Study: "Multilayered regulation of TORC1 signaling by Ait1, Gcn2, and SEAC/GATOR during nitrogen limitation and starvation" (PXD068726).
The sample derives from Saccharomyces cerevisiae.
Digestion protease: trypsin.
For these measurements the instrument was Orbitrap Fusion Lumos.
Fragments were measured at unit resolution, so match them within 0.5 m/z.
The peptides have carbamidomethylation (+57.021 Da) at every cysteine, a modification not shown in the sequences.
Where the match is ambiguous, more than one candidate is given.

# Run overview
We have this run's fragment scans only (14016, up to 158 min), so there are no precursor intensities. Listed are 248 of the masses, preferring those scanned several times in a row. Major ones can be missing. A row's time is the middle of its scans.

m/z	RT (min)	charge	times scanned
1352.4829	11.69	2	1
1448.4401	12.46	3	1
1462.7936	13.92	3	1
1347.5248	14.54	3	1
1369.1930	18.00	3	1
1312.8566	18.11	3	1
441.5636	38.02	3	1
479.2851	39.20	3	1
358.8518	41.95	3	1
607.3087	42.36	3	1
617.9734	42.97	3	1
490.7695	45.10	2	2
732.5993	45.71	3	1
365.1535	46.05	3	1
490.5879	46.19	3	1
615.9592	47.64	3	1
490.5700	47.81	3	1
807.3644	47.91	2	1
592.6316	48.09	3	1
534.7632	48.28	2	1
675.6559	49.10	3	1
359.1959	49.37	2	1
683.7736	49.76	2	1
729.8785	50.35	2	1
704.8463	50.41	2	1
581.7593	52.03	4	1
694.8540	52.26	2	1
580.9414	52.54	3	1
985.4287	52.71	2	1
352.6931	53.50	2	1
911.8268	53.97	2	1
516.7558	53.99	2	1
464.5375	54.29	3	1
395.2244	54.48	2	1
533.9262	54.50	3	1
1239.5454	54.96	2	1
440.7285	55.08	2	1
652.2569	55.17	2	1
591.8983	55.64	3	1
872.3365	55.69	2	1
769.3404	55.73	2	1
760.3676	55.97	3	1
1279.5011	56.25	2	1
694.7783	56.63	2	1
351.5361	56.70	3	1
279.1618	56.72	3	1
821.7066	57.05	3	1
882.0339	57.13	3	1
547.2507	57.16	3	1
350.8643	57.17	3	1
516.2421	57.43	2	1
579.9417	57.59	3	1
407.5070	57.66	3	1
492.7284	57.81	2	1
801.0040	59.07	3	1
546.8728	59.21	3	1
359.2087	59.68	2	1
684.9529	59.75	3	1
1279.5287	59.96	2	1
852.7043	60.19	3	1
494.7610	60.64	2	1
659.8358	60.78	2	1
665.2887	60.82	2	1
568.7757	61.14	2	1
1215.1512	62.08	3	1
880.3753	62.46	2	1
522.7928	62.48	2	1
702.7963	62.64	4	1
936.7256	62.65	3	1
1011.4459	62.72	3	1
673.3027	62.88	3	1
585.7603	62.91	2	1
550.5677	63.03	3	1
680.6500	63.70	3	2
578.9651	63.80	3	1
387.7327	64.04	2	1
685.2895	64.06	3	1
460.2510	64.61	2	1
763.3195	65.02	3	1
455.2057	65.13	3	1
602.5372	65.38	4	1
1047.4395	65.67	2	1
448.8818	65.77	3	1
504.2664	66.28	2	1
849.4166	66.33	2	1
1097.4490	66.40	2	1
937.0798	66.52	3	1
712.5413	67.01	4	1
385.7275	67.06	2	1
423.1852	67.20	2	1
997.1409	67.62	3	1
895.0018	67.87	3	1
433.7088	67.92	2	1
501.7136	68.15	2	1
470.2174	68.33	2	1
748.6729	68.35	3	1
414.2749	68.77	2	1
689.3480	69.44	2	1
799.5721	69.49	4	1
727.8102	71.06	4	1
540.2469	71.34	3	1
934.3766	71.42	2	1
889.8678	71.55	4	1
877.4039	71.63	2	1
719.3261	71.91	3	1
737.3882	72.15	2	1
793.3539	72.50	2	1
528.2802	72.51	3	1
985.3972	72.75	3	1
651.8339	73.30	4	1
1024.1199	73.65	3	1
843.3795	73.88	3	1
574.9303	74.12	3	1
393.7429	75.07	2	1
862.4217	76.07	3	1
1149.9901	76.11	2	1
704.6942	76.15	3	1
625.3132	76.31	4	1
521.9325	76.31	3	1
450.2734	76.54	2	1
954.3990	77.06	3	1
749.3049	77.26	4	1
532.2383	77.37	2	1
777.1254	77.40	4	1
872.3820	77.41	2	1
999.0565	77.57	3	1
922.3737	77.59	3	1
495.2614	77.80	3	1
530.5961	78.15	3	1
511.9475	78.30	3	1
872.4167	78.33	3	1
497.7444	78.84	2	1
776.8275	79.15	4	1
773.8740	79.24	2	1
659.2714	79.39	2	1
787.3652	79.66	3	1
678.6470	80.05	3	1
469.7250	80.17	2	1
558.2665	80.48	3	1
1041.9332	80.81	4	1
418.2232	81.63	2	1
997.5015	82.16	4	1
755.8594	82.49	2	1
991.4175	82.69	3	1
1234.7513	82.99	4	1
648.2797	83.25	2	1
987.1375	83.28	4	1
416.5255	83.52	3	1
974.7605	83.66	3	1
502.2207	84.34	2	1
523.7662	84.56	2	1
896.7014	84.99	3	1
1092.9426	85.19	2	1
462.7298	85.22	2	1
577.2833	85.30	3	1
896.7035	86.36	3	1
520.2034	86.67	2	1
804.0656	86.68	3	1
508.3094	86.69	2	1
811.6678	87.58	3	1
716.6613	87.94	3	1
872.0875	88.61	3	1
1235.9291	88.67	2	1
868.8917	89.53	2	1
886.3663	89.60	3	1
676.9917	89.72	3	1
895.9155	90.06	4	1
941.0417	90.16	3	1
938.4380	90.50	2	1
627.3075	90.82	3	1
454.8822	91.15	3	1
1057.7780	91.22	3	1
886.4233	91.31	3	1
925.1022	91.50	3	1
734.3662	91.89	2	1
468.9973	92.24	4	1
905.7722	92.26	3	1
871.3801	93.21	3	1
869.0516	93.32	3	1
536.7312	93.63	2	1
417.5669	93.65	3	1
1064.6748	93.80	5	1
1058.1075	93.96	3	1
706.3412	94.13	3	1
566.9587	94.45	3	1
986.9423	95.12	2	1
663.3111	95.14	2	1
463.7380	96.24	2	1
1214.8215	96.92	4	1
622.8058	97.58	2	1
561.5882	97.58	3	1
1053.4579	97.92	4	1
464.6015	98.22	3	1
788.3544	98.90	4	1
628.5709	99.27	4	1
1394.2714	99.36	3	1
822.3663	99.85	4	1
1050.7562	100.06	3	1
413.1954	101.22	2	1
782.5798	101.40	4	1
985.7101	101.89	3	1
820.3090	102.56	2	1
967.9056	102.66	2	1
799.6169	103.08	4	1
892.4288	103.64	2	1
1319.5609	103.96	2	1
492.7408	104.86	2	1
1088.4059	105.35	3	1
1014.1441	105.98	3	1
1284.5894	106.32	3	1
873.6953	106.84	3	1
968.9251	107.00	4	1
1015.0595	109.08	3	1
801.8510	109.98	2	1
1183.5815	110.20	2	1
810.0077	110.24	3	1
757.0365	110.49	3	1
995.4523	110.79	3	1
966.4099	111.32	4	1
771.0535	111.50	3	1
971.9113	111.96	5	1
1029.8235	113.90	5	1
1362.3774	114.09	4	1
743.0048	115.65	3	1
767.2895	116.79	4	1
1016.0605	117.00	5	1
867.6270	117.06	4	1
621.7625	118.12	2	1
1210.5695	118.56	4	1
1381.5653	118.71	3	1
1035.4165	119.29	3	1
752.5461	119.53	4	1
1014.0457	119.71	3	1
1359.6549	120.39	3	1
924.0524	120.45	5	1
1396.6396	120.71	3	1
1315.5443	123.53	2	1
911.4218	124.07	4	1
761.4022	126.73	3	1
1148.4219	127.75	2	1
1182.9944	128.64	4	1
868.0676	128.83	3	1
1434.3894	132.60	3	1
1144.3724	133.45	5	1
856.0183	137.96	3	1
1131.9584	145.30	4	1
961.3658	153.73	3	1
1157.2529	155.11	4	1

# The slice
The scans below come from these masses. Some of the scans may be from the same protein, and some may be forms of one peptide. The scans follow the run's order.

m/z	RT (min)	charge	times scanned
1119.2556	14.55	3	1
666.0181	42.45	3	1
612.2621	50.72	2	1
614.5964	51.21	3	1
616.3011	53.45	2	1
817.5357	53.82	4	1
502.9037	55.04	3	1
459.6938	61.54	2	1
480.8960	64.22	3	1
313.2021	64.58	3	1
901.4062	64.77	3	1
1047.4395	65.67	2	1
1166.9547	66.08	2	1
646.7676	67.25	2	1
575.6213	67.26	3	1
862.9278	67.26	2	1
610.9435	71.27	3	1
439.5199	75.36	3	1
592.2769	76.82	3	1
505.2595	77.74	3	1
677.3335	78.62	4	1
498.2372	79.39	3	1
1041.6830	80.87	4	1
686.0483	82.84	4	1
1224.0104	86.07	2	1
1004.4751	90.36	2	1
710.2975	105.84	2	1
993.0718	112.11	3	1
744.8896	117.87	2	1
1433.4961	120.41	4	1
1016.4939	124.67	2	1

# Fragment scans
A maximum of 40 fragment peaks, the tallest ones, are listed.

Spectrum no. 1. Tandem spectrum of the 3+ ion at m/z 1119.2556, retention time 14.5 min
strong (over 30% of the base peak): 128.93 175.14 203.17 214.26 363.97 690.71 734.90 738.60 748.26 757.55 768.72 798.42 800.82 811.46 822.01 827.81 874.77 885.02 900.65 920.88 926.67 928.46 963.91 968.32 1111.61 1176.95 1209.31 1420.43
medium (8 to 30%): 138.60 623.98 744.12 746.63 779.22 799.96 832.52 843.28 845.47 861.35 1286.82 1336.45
First choice: unassigned

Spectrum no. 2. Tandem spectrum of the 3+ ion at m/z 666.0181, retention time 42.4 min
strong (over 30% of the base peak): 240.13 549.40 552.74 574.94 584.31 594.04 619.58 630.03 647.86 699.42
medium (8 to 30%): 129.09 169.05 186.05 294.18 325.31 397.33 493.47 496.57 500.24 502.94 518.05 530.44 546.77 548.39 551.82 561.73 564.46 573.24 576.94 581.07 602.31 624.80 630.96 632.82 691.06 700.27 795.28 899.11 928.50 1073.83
First choice: EQQNVPVQQQQQGQTKK
Chance of being right: 0.90
Source protein: OTU domain-containing protein 2 (OTU2, P38747)
Matched peaks: 129.09 = y_1-H2O | 240.13 = b_2-H2O | 500.24 = b_4 | 699.42 = y_12++ | 795.28 = b_7 | 928.50 = y_8-NH3

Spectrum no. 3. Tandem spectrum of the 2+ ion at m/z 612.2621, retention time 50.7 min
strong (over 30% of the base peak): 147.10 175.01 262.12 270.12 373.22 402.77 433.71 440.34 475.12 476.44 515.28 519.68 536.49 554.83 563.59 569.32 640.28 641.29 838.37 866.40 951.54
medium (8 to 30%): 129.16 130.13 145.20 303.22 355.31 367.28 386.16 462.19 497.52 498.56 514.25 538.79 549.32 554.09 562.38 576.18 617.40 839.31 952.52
First choice: SSIS(ph)EAEHQR
Chance of being right: 0.85
Other contenders: SS(ph)ISEAEHQR (confidence 0.10)
Same sequence; the site is what is uncertain.
Source protein: Negative regulator of sporulation MDS3 (MDS3, P53094)
Matched peaks (top candidate): 147.10 = a_2 | 175.01 = y_1 or b_2 | 270.12 = b_3-H2O | 303.22 = y_2 | 440.34 = y_3 | 476.44 = b_9-H3PO4++ or y_8-H3PO4++ | 519.68 = y_9-H3PO4++ | 563.59 = precursor-H3PO4++ | 569.32 = y_4 | 640.28 = y_5 | 641.29 = y_5 13C | 838.37 = y_7-H3PO4 | 839.31 = y_7-H3PO4 13C | 951.54 = y_8-H3PO4 or b_9-H3PO4

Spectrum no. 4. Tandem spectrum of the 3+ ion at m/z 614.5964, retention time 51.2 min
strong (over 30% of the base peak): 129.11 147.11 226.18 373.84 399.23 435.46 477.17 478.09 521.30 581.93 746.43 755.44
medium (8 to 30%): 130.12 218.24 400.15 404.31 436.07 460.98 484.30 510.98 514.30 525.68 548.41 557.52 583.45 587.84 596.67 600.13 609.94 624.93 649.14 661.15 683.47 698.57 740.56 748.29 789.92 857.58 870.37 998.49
First choice: RELDS(ph)GDDQPQSSEAK
Chance of being right: 0.99
Source protein: Pre-mRNA-splicing helicase BRR2 (BRR2, P32639)
Matched peaks: 129.11 = a_1 or y_1-H2O | 147.11 = y_1 | 218.24 = y_2 | 373.84 = y_7++ | 399.23 = b_3 | 514.30 = b_4 | 521.30 = y_5 | 548.41 = b_10-H3PO4++ | 581.93 = precursor-H3PO4+++ | 661.15 = b_11++ | 746.43 = y_7 | 748.29 = b_13++ | 755.44 = b_7-H3PO4 | 870.37 = b_8-H3PO4 | 998.49 = b_9-H3PO4

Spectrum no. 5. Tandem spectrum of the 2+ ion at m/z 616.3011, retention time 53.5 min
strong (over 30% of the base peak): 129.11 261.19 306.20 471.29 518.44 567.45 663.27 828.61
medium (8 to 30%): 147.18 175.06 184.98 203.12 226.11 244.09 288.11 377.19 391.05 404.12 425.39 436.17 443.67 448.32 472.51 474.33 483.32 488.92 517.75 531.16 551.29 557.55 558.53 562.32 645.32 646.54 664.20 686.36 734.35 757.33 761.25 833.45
First choice: S(ph)VHAATNPINK
Chance of being right: 0.99
Source protein: Multifunctional tryptophan biosynthesis protein (TRP3, P00937)
Matched peaks: 129.11 = y_1-H2O | 147.18 = y_1 | 261.19 = y_2 | 306.20 = b_3-H3PO4 | 377.19 = b_4-H3PO4 | 404.12 = b_3 | 448.32 = b_5-H3PO4 | 471.29 = y_4 | 483.32 = y_9++ | 567.45 = precursor-H3PO4++ | 663.27 = b_7-H3PO4 | 664.20 = b_7-H3PO4 13C | 686.36 = y_6 | 757.33 = y_7 | 761.25 = b_7 | 828.61 = y_8

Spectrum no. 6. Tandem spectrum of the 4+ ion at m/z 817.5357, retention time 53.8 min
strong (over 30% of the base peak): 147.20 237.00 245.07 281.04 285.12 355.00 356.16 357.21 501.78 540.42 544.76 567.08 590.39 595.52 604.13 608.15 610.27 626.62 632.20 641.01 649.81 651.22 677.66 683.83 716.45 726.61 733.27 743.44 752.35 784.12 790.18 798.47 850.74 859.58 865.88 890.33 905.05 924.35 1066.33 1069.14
First choice: none found

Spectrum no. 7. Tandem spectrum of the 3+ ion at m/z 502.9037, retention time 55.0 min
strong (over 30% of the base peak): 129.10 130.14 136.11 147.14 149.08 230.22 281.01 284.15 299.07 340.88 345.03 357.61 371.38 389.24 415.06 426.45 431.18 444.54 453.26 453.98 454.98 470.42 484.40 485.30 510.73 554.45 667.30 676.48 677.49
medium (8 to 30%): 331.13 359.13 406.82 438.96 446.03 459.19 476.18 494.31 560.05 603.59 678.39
First choice: SSRKS(ph)DVYDLEK
Chance of being right: 0.80
Other contenders: S(ph)SRKSDVYDLEK (confidence 0.05)
Same sequence; the site is what is uncertain.
Source protein: Mannosyl phosphorylinositol ceramide synthase SUR1 (SUR1, P33300)
Matched peaks (top candidate): 129.10 = y_1-H2O | 136.11 = Y immonium | 147.14 = y_1 | 230.22 = b_4++ | 331.13 = b_3 | 371.38 = b_6++ | 389.24 = y_3 | 453.26 = b_8-H3PO4++ | 459.19 = b_4 | 470.42 = precursor-H3PO4+++ | 476.18 = y_8-H3PO4++ | 510.73 = b_9-H3PO4++ | 560.05 = b_9++ | 667.30 = y_5

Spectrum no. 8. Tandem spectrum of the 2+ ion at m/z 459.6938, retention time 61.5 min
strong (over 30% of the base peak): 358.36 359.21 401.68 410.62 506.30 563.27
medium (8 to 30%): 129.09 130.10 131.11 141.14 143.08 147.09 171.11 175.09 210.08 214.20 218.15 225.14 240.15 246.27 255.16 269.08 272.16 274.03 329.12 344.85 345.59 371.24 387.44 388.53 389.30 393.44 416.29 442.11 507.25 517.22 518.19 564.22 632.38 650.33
First choice: S(ph)TSGFSPR
Chance of being right: 0.60
Other contenders: ST(ph)SGFSPR (confidence 0.40)
Same sequence; the site is what is uncertain.
Source protein: Negative regulator of sporulation MDS3 (MDS3, P53094)
Matched peaks (top candidate): 171.11 = b_2-H3PO4 | 175.09 = y_1 | 255.16 = y_2-NH3 | 269.08 = b_2 | 272.16 = y_2 | 359.21 = y_3 | 410.62 = precursor-H3PO4++ | 506.30 = y_4 | 507.25 = y_4 13C | 563.27 = y_5 | 564.22 = y_5 13C | 650.33 = y_6

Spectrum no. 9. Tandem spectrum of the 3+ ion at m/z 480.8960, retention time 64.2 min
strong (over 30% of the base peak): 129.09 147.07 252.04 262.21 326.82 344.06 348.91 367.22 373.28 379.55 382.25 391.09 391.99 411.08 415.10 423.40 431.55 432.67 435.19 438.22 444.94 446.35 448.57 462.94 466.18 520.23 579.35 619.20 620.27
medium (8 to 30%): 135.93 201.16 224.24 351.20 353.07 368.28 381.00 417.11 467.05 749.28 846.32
First choice: HNDVIENVEEDK
Chance of being right: 0.99
Source protein: Protease B inhibitor 2 (PBI2, P0CT04)
Matched peaks: 129.09 = y_1-H2O | 147.07 = y_1 | 224.24 = a_2 | 252.04 = b_2 | 262.21 = y_2 | 367.22 = y_6++ or b_3 | 391.09 = y_3 | 431.55 = y_7++ | 466.18 = b_4 | 467.05 = b_4 13C | 520.23 = y_4 | 579.35 = b_5 | 619.20 = y_5

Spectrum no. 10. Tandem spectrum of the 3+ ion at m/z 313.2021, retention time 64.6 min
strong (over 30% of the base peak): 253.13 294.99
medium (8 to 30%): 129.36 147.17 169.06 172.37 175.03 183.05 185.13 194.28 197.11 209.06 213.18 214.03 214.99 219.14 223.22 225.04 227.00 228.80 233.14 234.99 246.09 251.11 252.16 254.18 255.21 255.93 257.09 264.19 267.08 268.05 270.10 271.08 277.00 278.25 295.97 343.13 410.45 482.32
First choice: LRPDLPVK
Chance of being right: 0.75
Source protein: Sulfite reductase [NADPH] flavoprotein component (MET10, P39692), if the peptide is right
Matched peaks: 147.17 = y_1 | 228.80 = y_4++ | 246.09 = y_2 | 253.13 = b_2-NH3 | 270.10 = b_2 | 343.13 = y_3 | 482.32 = b_4

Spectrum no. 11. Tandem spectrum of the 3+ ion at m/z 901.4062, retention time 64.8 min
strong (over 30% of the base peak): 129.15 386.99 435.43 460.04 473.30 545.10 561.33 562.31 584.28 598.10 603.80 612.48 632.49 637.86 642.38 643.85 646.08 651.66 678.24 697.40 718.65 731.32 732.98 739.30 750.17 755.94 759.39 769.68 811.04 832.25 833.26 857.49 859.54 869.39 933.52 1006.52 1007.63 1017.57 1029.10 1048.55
First choice: KKNES(ph)NDAEVSENEDTTGLTSPTR
Chance of being right: 0.65
Other contenders: KKNESNDAEVS(ph)ENEDTTGLTSPTR (confidence 0.25)
Same sequence; the site is what is uncertain.
Source protein: Ubiquitin carboxyl-terminal hydrolase 2 (UBP2, Q01476)
Matched peaks (top candidate): 129.15 = b_2++ | 435.43 = b_8-H3PO4++ | 561.33 = y_5 | 562.31 = y_5 13C | 731.32 = y_7 | 933.52 = y_9 | 1048.55 = y_10

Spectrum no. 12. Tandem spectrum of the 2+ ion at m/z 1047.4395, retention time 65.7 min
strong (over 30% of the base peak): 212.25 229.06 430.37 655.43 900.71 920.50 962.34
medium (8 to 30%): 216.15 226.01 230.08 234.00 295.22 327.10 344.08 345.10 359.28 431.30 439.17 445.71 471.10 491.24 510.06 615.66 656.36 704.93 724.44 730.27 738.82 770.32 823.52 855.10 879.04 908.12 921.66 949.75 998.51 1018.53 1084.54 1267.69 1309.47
First choice: NNDEEDDEDPVS(ph)PKPVSK
Chance of being right: 0.90
Source protein: Negative regulator of sporulation MDS3 (MDS3, P53094)
Matched peaks: 212.25 = b_2-NH3 | 216.15 = y_2-H2O | 229.06 = b_2 | 234.00 = y_2 | 327.10 = b_3-NH3 | 344.08 = b_3 | 430.37 = y_4 | 431.30 = y_4 13C | 510.06 = y_9++ | 655.43 = y_6 | 656.36 = y_6 13C | 724.44 = y_7-H3PO4 | 823.52 = y_8-H3PO4 | 920.50 = y_9-H3PO4 | 998.51 = precursor-H3PO4++ | 1018.53 = y_9

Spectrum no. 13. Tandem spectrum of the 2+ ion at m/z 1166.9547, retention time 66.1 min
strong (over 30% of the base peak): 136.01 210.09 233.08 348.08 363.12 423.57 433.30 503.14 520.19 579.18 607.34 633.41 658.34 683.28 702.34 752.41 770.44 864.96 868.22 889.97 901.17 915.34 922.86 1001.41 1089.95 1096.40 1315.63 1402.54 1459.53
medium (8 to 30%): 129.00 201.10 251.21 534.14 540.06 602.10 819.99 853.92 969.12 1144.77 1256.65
First choice: NFWSGFSSFDNAAENDS(ph)NDK selected as M+1
Chance of being right: 0.35
Source protein: Protein DOS2 (DOS2, P54858), if the peptide is right
Matched peaks: 129.00 = y_1-H2O | 579.18 = y_10++ | 658.34 = y_5 | 901.17 = y_7

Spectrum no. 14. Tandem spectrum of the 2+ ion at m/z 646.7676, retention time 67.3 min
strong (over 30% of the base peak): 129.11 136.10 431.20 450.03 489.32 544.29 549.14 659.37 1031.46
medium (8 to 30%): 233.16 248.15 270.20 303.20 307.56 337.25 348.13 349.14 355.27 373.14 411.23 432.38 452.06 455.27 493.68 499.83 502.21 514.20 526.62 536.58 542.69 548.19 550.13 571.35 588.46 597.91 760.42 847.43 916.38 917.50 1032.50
First choice: YDS(ph)STDLQAGR
Chance of being right: 0.95
Source protein: Protein SQS1 (SQS1, P53866)
Matched peaks: 303.20 = y_3 | 348.13 = b_3-H3PO4 | 431.20 = y_4 | 544.29 = y_5 | 597.91 = precursor-H3PO4++ | 659.37 = y_6 | 760.42 = y_7 | 847.43 = y_8 | 916.38 = y_9-H3PO4 | 1031.46 = y_10-H3PO4 | 1032.50 = y_10-H3PO4 13C

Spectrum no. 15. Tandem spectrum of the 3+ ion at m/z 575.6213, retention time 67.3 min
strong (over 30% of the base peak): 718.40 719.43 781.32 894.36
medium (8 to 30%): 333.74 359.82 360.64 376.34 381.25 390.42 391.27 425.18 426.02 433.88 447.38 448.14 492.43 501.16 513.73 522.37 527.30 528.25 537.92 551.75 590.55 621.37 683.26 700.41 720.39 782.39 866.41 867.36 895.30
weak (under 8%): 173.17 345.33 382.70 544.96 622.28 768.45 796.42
First choice: GGRTAS(ph)GNIIPSSTGAAK
Chance of being right: 0.55
Other contenders: GGRT(ph)ASGNIIPSSTGAAK (confidence 0.35)
Same sequence; the site is what is uncertain.
Source protein: Glyceraldehyde-3-phosphate dehydrogenase 3 (TDH3, P00359) (or a close relative)
Matched peaks (top candidate): 359.82 = y_8++ | 425.18 = b_5-H2O | 447.38 = y_5 | 537.92 = y_16+++ | 621.37 = y_7 | 683.26 = b_8-H3PO4 | 700.41 = y_8-H2O | 718.40 = y_8 | 719.43 = y_8 13C | 781.32 = b_8 | 782.39 = b_8 13C | 796.42 = b_9-H3PO4 | 894.36 = b_9 | 895.30 = b_9 13C

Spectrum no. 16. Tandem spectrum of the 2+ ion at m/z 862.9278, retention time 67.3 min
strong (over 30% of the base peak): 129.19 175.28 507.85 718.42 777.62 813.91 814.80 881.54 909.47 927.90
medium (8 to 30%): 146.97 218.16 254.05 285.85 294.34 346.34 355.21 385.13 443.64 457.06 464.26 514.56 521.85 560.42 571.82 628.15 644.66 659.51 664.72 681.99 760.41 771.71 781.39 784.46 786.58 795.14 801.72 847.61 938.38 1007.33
First choice: GGRTAS(ph)GNIIPSSTGAAK
Chance of being right: 0.55
Other contenders: GGRT(ph)ASGNIIPSSTGAAK (confidence 0.15); GGRTASGNIIPS(ph)STGAAK (confidence 0.10)
Same sequence; the site is what is uncertain.
Source protein: Glyceraldehyde-3-phosphate dehydrogenase 3 (TDH3, P00359) (or a close relative)
Matched peaks (top candidate): 129.19 = y_1-H2O | 146.97 = y_1 | 218.16 = y_2 | 254.05 = b_3-NH3 | 346.34 = y_4 | 355.21 = b_4-NH3 | 718.42 = y_8 | 781.39 = b_8 | 813.91 = precursor-H3PO4++ | 909.47 = b_10-H3PO4 | 1007.33 = b_10

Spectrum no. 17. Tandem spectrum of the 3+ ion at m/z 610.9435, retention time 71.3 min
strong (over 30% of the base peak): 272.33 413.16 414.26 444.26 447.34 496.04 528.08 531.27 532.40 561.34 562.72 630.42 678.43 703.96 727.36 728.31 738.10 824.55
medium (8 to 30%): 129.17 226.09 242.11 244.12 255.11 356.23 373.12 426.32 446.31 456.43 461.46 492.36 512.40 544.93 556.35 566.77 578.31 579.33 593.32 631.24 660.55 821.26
First choice: RSST(ph)PETENAFSATPR
Chance of being right: 0.50
Other contenders: RSS(ph)TPETENAFSATPR (confidence 0.25); RS(ph)STPETENAFSATPR (confidence 0.20)
Same sequence; the site is what is uncertain.
Source protein: Negative regulator of sporulation MDS3 (MDS3, P53094)
Matched peaks (top candidate): 129.17 = a_1 | 226.09 = b_2-H2O | 244.12 = b_2 | 255.11 = y_2-NH3 | 272.33 = y_2 | 356.23 = y_3-NH3 | 373.12 = y_3 | 414.26 = b_4-H3PO4 | 426.32 = y_4-H2O | 444.26 = y_4 | 512.40 = b_4 | 531.27 = y_5 | 532.40 = y_5 13C | 578.31 = precursor-H3PO4+++ | 660.55 = y_12++ | 678.43 = y_6 | 821.26 = b_7-H2O

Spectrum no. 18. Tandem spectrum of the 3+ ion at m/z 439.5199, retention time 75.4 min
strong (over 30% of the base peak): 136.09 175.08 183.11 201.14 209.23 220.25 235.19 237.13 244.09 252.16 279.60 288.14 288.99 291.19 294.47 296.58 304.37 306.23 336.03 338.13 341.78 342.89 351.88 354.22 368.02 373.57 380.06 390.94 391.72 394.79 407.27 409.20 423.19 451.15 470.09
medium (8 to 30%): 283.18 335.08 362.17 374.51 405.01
First choice: none found

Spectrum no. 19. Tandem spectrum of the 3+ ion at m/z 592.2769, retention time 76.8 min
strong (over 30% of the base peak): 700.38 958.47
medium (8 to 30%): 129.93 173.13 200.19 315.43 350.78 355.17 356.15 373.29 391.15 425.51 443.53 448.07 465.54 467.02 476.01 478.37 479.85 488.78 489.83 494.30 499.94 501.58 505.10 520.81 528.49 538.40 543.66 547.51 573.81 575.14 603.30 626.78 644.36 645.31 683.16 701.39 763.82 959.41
First choice: RSSS(ph)FTETVPTEPTR
Chance of being right: 0.35
Other contenders: RS(ph)SSFTETVPTEPTR (confidence 0.20); RSS(ph)SFTETVPTEPTR (confidence 0.20); RSSSFT(ph)ETVPTEPTR (confidence 0.10)
Same sequence; the site is what is uncertain.
Source protein: Negative regulator of sporulation PMD1 (PMD1, P32634)
Matched peaks (top candidate): 350.78 = y_6++ | 355.17 = y_3-H2O | 356.15 = y_3-NH3 | 373.29 = y_3 | 479.85 = b_8-H2O++ | 488.78 = b_8++ | 538.40 = b_9++ | 603.30 = y_5 | 700.38 = y_6 | 958.47 = b_8-H2O | 959.41 = b_8-H2O 13C

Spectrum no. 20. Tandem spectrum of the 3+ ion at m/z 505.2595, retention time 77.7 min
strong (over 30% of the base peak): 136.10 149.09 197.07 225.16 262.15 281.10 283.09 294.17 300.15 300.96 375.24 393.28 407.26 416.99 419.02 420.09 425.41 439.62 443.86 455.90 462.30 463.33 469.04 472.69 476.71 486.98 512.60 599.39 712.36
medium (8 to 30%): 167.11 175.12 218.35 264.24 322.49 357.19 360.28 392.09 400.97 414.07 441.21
First choice: SHS(ph)VPTILHSSLR
Chance of being right: 0.70
Other contenders: S(ph)HSVPTILHSSLR (confidence 0.30)
Same sequence; the site is what is uncertain.
Source protein: Protein SOK1 (SOK1, P40317)
Matched peaks (top candidate): 175.12 = y_1 | 225.16 = b_2 | 294.17 = b_3-H3PO4 | 357.19 = y_3-H2O or y_6++ | 375.24 = y_3 | 392.09 = b_3 | 462.30 = y_4 | 463.33 = y_4 13C | 472.69 = precursor-H3PO4+++ | 512.60 = y_9++ | 599.39 = y_5 | 712.36 = y_6

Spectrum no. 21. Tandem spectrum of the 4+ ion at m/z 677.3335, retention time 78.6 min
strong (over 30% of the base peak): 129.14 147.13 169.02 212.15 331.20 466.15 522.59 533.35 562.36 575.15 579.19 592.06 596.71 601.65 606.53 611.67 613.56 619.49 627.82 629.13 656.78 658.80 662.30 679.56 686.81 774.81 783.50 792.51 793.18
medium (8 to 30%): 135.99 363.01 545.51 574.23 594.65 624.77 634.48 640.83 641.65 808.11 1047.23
First choice: PNTHTQHVQISEPNPVNTLST(ph)PSK
Chance of being right: 0.65
Other contenders: PNTHTQHVQISEPNPVNTLS(ph)TPSK (confidence 0.10); PNTHTQHVQISEPNPVNT(ph)LSTPSK (confidence 0.10)
Same sequence; the site is what is uncertain.
Source protein: Laminarase-resistance protein LRE1 (LRE1, P25579)
Matched peaks (top candidate): 129.14 = y_1-H2O | 147.13 = y_1 | 212.15 = b_2 | 331.20 = y_3 | 562.36 = y_10++ | 686.81 = b_12++ | 783.50 = y_15-H3PO4++ or b_14-H2O++ | 792.51 = b_14++

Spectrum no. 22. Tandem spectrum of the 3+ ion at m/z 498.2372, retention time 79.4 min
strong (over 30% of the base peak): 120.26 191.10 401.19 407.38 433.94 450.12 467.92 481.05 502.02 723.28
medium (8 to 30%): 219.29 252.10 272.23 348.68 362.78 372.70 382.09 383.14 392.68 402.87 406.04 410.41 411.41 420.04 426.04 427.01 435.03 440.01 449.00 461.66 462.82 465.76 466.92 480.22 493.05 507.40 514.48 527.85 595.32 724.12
First choice: FASSS(ph)PISEGFRK
Chance of being right: 0.75
Other contenders: FAS(ph)SSPISEGFRK (confidence 0.10); FASS(ph)SPISEGFRK (confidence 0.10)
Same sequence; the site is what is uncertain.
Source protein: Negative regulator of sporulation PMD1 (PMD1, P32634)
Matched peaks (top candidate): 191.10 = a_2 | 450.12 = y_3 | 465.76 = precursor-H3PO4+++ | 507.40 = y_4 | 723.28 = y_6 | 724.12 = y_6 13C

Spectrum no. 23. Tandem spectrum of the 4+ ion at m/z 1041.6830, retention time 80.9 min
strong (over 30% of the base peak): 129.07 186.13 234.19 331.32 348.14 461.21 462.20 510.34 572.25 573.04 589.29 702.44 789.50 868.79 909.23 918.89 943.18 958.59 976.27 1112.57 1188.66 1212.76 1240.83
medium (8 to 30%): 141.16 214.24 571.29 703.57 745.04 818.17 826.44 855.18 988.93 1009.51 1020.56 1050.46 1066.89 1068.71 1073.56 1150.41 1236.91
First choice: ANSDTSDGTSTFRDHDEEEQEAT(ph)DEDENQQIQLNSK
Chance of being right: 0.30
Other contenders: ANSDTSDGTS(ph)TFRDHDEEEQEATDEDENQQIQLNSK (confidence 0.10); ANSDTS(ph)DGTSTFRDHDEEEQEATDEDENQQIQLNSK (confidence 0.10); ANS(ph)DTSDGTSTFRDHDEEEQEATDEDENQQIQLNSK (confidence 0.10)
Same sequence; the site is what is uncertain.
Source protein: Vacuolar protein sorting-associated protein 30 (VPS30, Q02948), if the peptide is right
Matched peaks (top candidate): 129.07 = y_1-H2O | 186.13 = b_2 | 234.19 = y_2 | 348.14 = y_3 | 461.21 = y_4 | 571.29 = y_5-H2O | 589.29 = y_5 | 702.44 = y_6 | 703.57 = y_6 13C | 868.79 = b_23+++ | 918.89 = b_17++ | 958.59 = y_8 | 1009.51 = a_11

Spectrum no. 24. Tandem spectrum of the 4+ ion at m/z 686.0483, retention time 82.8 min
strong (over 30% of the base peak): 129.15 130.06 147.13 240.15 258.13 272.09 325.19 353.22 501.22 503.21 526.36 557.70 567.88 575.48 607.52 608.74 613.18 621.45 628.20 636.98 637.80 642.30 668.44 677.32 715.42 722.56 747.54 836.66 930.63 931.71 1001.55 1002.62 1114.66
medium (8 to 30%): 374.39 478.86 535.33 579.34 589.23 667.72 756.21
First choice: no peptide assigned

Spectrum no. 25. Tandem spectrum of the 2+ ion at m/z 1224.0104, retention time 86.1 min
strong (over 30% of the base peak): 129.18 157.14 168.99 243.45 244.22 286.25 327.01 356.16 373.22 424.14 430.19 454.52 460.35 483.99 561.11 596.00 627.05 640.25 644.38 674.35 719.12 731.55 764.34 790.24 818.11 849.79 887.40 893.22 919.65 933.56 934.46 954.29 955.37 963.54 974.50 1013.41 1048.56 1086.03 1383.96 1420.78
First choice: NES(ph)NDAEVSENEDTTGLTSPTR selected as M+1
Chance of being right: 0.50
Other contenders: NESNDAEVS(ph)ENEDTTGLTSPTR selected as M+1 (confidence 0.35)
Same sequence; the site is what is uncertain.
Source protein: Ubiquitin carboxyl-terminal hydrolase 2 (UBP2, Q01476)
Matched peaks (top candidate): 157.14 = y_1-H2O | 244.22 = b_2 | 373.22 = y_3 | 460.35 = y_4 | 561.11 = y_5 | 640.25 = b_5 | 674.35 = y_6 | 731.55 = y_7 | 933.56 = y_9 | 1048.56 = y_10 | 1420.78 = y_13

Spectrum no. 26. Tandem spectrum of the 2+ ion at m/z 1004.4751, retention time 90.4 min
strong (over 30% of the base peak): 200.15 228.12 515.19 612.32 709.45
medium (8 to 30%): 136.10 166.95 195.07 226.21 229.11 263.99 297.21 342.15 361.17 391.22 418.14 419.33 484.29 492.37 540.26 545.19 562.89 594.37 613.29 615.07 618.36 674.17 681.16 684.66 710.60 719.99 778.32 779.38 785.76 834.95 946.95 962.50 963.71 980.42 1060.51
First choice: NIYTNINNPSPS(ph)PPPSSK selected as M+1
Chance of being right: 0.85
Other contenders: NIYTNINNPS(ph)PSPPPSSK selected as M+1 (confidence 0.15)
Same sequence; the site is what is uncertain.
Source protein: Protein SOK1 (SOK1, P40317)
Matched peaks (top candidate): 136.10 = Y immonium | 200.15 = a_2 | 228.12 = b_2 | 391.22 = b_3 | 418.14 = y_4 | 492.37 = b_4 | 515.19 = y_5 | 594.37 = y_6-H2O | 612.32 = y_6 | 613.29 = y_6 13C | 709.45 = y_14-H3PO4++ | 778.32 = y_8-H3PO4 | 779.38 = y_7 | 946.95 = y_17++ | 962.50 = y_10-H3PO4 | 1060.51 = y_10

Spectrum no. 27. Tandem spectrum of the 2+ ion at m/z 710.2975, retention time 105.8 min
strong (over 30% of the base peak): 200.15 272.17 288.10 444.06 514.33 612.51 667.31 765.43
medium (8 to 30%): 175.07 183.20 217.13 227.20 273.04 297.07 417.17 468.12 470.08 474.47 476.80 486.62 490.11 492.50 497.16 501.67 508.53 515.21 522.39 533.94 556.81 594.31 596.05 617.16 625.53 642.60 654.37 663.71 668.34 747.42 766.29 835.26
First choice: no reliable match

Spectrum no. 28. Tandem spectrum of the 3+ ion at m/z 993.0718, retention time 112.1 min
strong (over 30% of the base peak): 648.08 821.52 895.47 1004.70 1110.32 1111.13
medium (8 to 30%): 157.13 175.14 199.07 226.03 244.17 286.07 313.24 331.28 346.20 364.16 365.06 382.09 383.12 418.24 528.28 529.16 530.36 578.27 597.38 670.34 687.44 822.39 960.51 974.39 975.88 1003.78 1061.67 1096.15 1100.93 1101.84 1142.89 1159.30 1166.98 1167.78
First choice: ENSSELPDSYDYS(ph)DSEFEDNLERR selected as M+1
Chance of being right: 0.80
Other contenders: ENSSELPDSYDYSDS(ph)EFEDNLERR selected as M+1 (confidence 0.10)
Same sequence; the site is what is uncertain.
Source protein: Bud site selection protein 14 (BUD14, P27637)
Matched peaks (top candidate): 175.14 = y_1 | 226.03 = b_2-H2O | 244.17 = b_2 | 313.24 = y_2-H2O or b_3-H2O | 331.28 = y_2 or b_3 | 418.24 = b_4 | 529.16 = b_5-H2O | 648.08 = y_10++ | 670.34 = y_5-NH3 | 687.44 = y_5 | 821.52 = y_13-H3PO4++ | 974.39 = b_17-H3PO4++ | 1061.67 = y_17-H3PO4++ or y_8-NH3 | 1110.32 = y_17++ or y_18-H3PO4++ | 1159.30 = y_18++

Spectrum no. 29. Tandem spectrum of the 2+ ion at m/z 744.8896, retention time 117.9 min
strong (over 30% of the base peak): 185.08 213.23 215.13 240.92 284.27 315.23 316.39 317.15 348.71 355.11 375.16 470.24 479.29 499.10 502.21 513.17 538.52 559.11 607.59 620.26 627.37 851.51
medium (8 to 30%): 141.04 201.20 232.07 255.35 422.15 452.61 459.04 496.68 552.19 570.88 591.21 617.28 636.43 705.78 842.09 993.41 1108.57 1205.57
First choice: VIAPDAAFDDVLDK
Chance of being right: 0.90
Source protein: Sulfite reductase [NADPH] flavoprotein component (MET10, P39692)
Matched peaks: 185.08 = a_2 | 213.23 = b_2 | 284.27 = b_3 | 375.16 = y_3 | 851.51 = y_7 | 993.41 = y_9 | 1108.57 = y_10 | 1205.57 = y_11

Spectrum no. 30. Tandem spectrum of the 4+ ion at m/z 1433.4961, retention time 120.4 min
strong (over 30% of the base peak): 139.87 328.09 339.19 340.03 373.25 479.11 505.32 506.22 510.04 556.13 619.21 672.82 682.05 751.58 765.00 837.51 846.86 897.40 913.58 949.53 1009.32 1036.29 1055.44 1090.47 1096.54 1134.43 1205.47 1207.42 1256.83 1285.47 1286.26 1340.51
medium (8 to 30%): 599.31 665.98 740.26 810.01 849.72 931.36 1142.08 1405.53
First choice: not identified

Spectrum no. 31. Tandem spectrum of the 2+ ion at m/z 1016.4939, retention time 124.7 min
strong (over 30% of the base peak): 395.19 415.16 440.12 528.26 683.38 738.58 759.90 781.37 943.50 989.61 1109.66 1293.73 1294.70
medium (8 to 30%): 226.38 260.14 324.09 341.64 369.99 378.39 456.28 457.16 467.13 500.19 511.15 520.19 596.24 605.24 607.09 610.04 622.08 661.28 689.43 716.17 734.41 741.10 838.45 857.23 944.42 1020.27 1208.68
First choice: ADNNLLPSPS(ph)PQLTEDIK
Chance of being right: 0.70
Other contenders: ADNNLLPS(ph)PSPQLTEDIK (confidence 0.20)
Same sequence; the site is what is uncertain.
Source protein: Protein SQS1 (SQS1, P53866)
Matched peaks (top candidate): 260.14 = y_2 | 415.16 = b_4 | 500.19 = a_5 | 511.15 = b_5-NH3 | 528.26 = b_5 | 605.24 = y_5 | 738.58 = b_7 | 943.50 = y_8 | 944.42 = y_8 13C | 1109.66 = y_10-H3PO4 | 1293.73 = y_12-H3PO4

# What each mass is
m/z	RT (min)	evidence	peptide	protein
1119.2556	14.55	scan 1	unknown	-
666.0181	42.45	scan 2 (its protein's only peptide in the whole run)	EQQNVPVQQQQQGQTKK	OTU2 (rests on one peptide)
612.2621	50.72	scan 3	SSIS(ph)EAEHQR (site uncertain)	MDS3
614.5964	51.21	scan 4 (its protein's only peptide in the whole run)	RELDS(ph)GDDQPQSSEAK	BRR2 (rests on one peptide)
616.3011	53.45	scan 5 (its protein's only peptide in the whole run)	S(ph)VHAATNPINK	TRP3 (rests on one peptide)
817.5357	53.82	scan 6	unknown	-
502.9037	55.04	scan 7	SSRKS(ph)DVYDLEK (site uncertain)	SUR1
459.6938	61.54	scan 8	S(ph)TSGFSPR (site uncertain)	MDS3
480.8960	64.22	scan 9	HNDVIENVEEDK	PBI2
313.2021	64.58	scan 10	LRPDLPVK (uncertain)	MET10, if the peptide is right
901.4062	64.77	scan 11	KKNES(ph)NDAEVSENEDTTGLTSPTR (site uncertain)	UBP2
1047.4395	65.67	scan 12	NNDEEDDEDPVS(ph)PKPVSK	MDS3
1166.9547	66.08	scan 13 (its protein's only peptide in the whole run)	NFWSGFSSFDNAAENDS(ph)NDK selected as M+1 (only a guess)	DOS2, if the peptide is right (rests on one peptide)
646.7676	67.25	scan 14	YDS(ph)STDLQAGR	SQS1
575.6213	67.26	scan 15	GGRTAS(ph)GNIIPSSTGAAK (site uncertain)	TDH3 (or a close relative)
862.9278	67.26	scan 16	GGRTAS(ph)GNIIPSSTGAAK (site uncertain)	TDH3 (or a close relative)
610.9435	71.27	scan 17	RSST(ph)PETENAFSATPR (site uncertain)	MDS3
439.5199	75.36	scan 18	unknown	-
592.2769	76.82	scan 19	RSSS(ph)FTETVPTEPTR (site uncertain)	PMD1
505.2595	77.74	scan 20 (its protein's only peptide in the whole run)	SHS(ph)VPTILHSSLR (site uncertain)	SOK1 (rests on one peptide)
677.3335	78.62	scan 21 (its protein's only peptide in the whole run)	PNTHTQHVQISEPNPVNTLST(ph)PSK (site uncertain)	LRE1 (rests on one peptide)
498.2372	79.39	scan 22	FASSS(ph)PISEGFRK (site uncertain)	PMD1
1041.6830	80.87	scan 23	ANSDTSDGTSTFRDHDEEEQEAT(ph)DEDENQQIQLNSK (only a guess)	VPS30, if the peptide is right
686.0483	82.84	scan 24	unknown	-
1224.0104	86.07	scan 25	NES(ph)NDAEVSENEDTTGLTSPTR selected as M+1 (site uncertain)	UBP2
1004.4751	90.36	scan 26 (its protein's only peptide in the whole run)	NIYTNINNPSPS(ph)PPPSSK selected as M+1 (site uncertain)	SOK1 (rests on one peptide)
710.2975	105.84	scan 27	unknown	-
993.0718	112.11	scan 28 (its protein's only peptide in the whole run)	ENSSELPDSYDYS(ph)DSEFEDNLERR selected as M+1 (site uncertain)	BUD14 (rests on one peptide)
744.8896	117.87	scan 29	VIAPDAAFDDVLDK	MET10
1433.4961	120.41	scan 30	unknown	-
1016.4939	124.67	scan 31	ADNNLLPSPS(ph)PQLTEDIK (site uncertain)	SQS1

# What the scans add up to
- Scans 3, 8, 12 and 17: 4 peptides of Negative regulator of sporulation MDS3 (MDS3, P53094). These scans cover residues 682-699, 769-778, 917-932 and 1202-1209 of its 1487 residues.
- Scans 11 and 25: 2 peptides of Ubiquitin carboxyl-terminal hydrolase 2 (UBP2, Q01476). These scans cover residues 897-920 of its 1272 residues.
- Scans 14 and 31: 2 peptides of Protein SQS1 (SQS1, P53866). These scans cover residues 103-113 and 336-353 of its 767 residues.
- Scans 19 and 22: 2 peptides of Negative regulator of sporulation PMD1 (PMD1, P32634). These scans cover residues 1353-1367 and 1638-1650 of its 1753 residues.
- Scans 20 and 26: 2 peptides of Protein SOK1 (SOK1, P40317). These scans cover residues 182-199 and 243-255 of its 901 residues.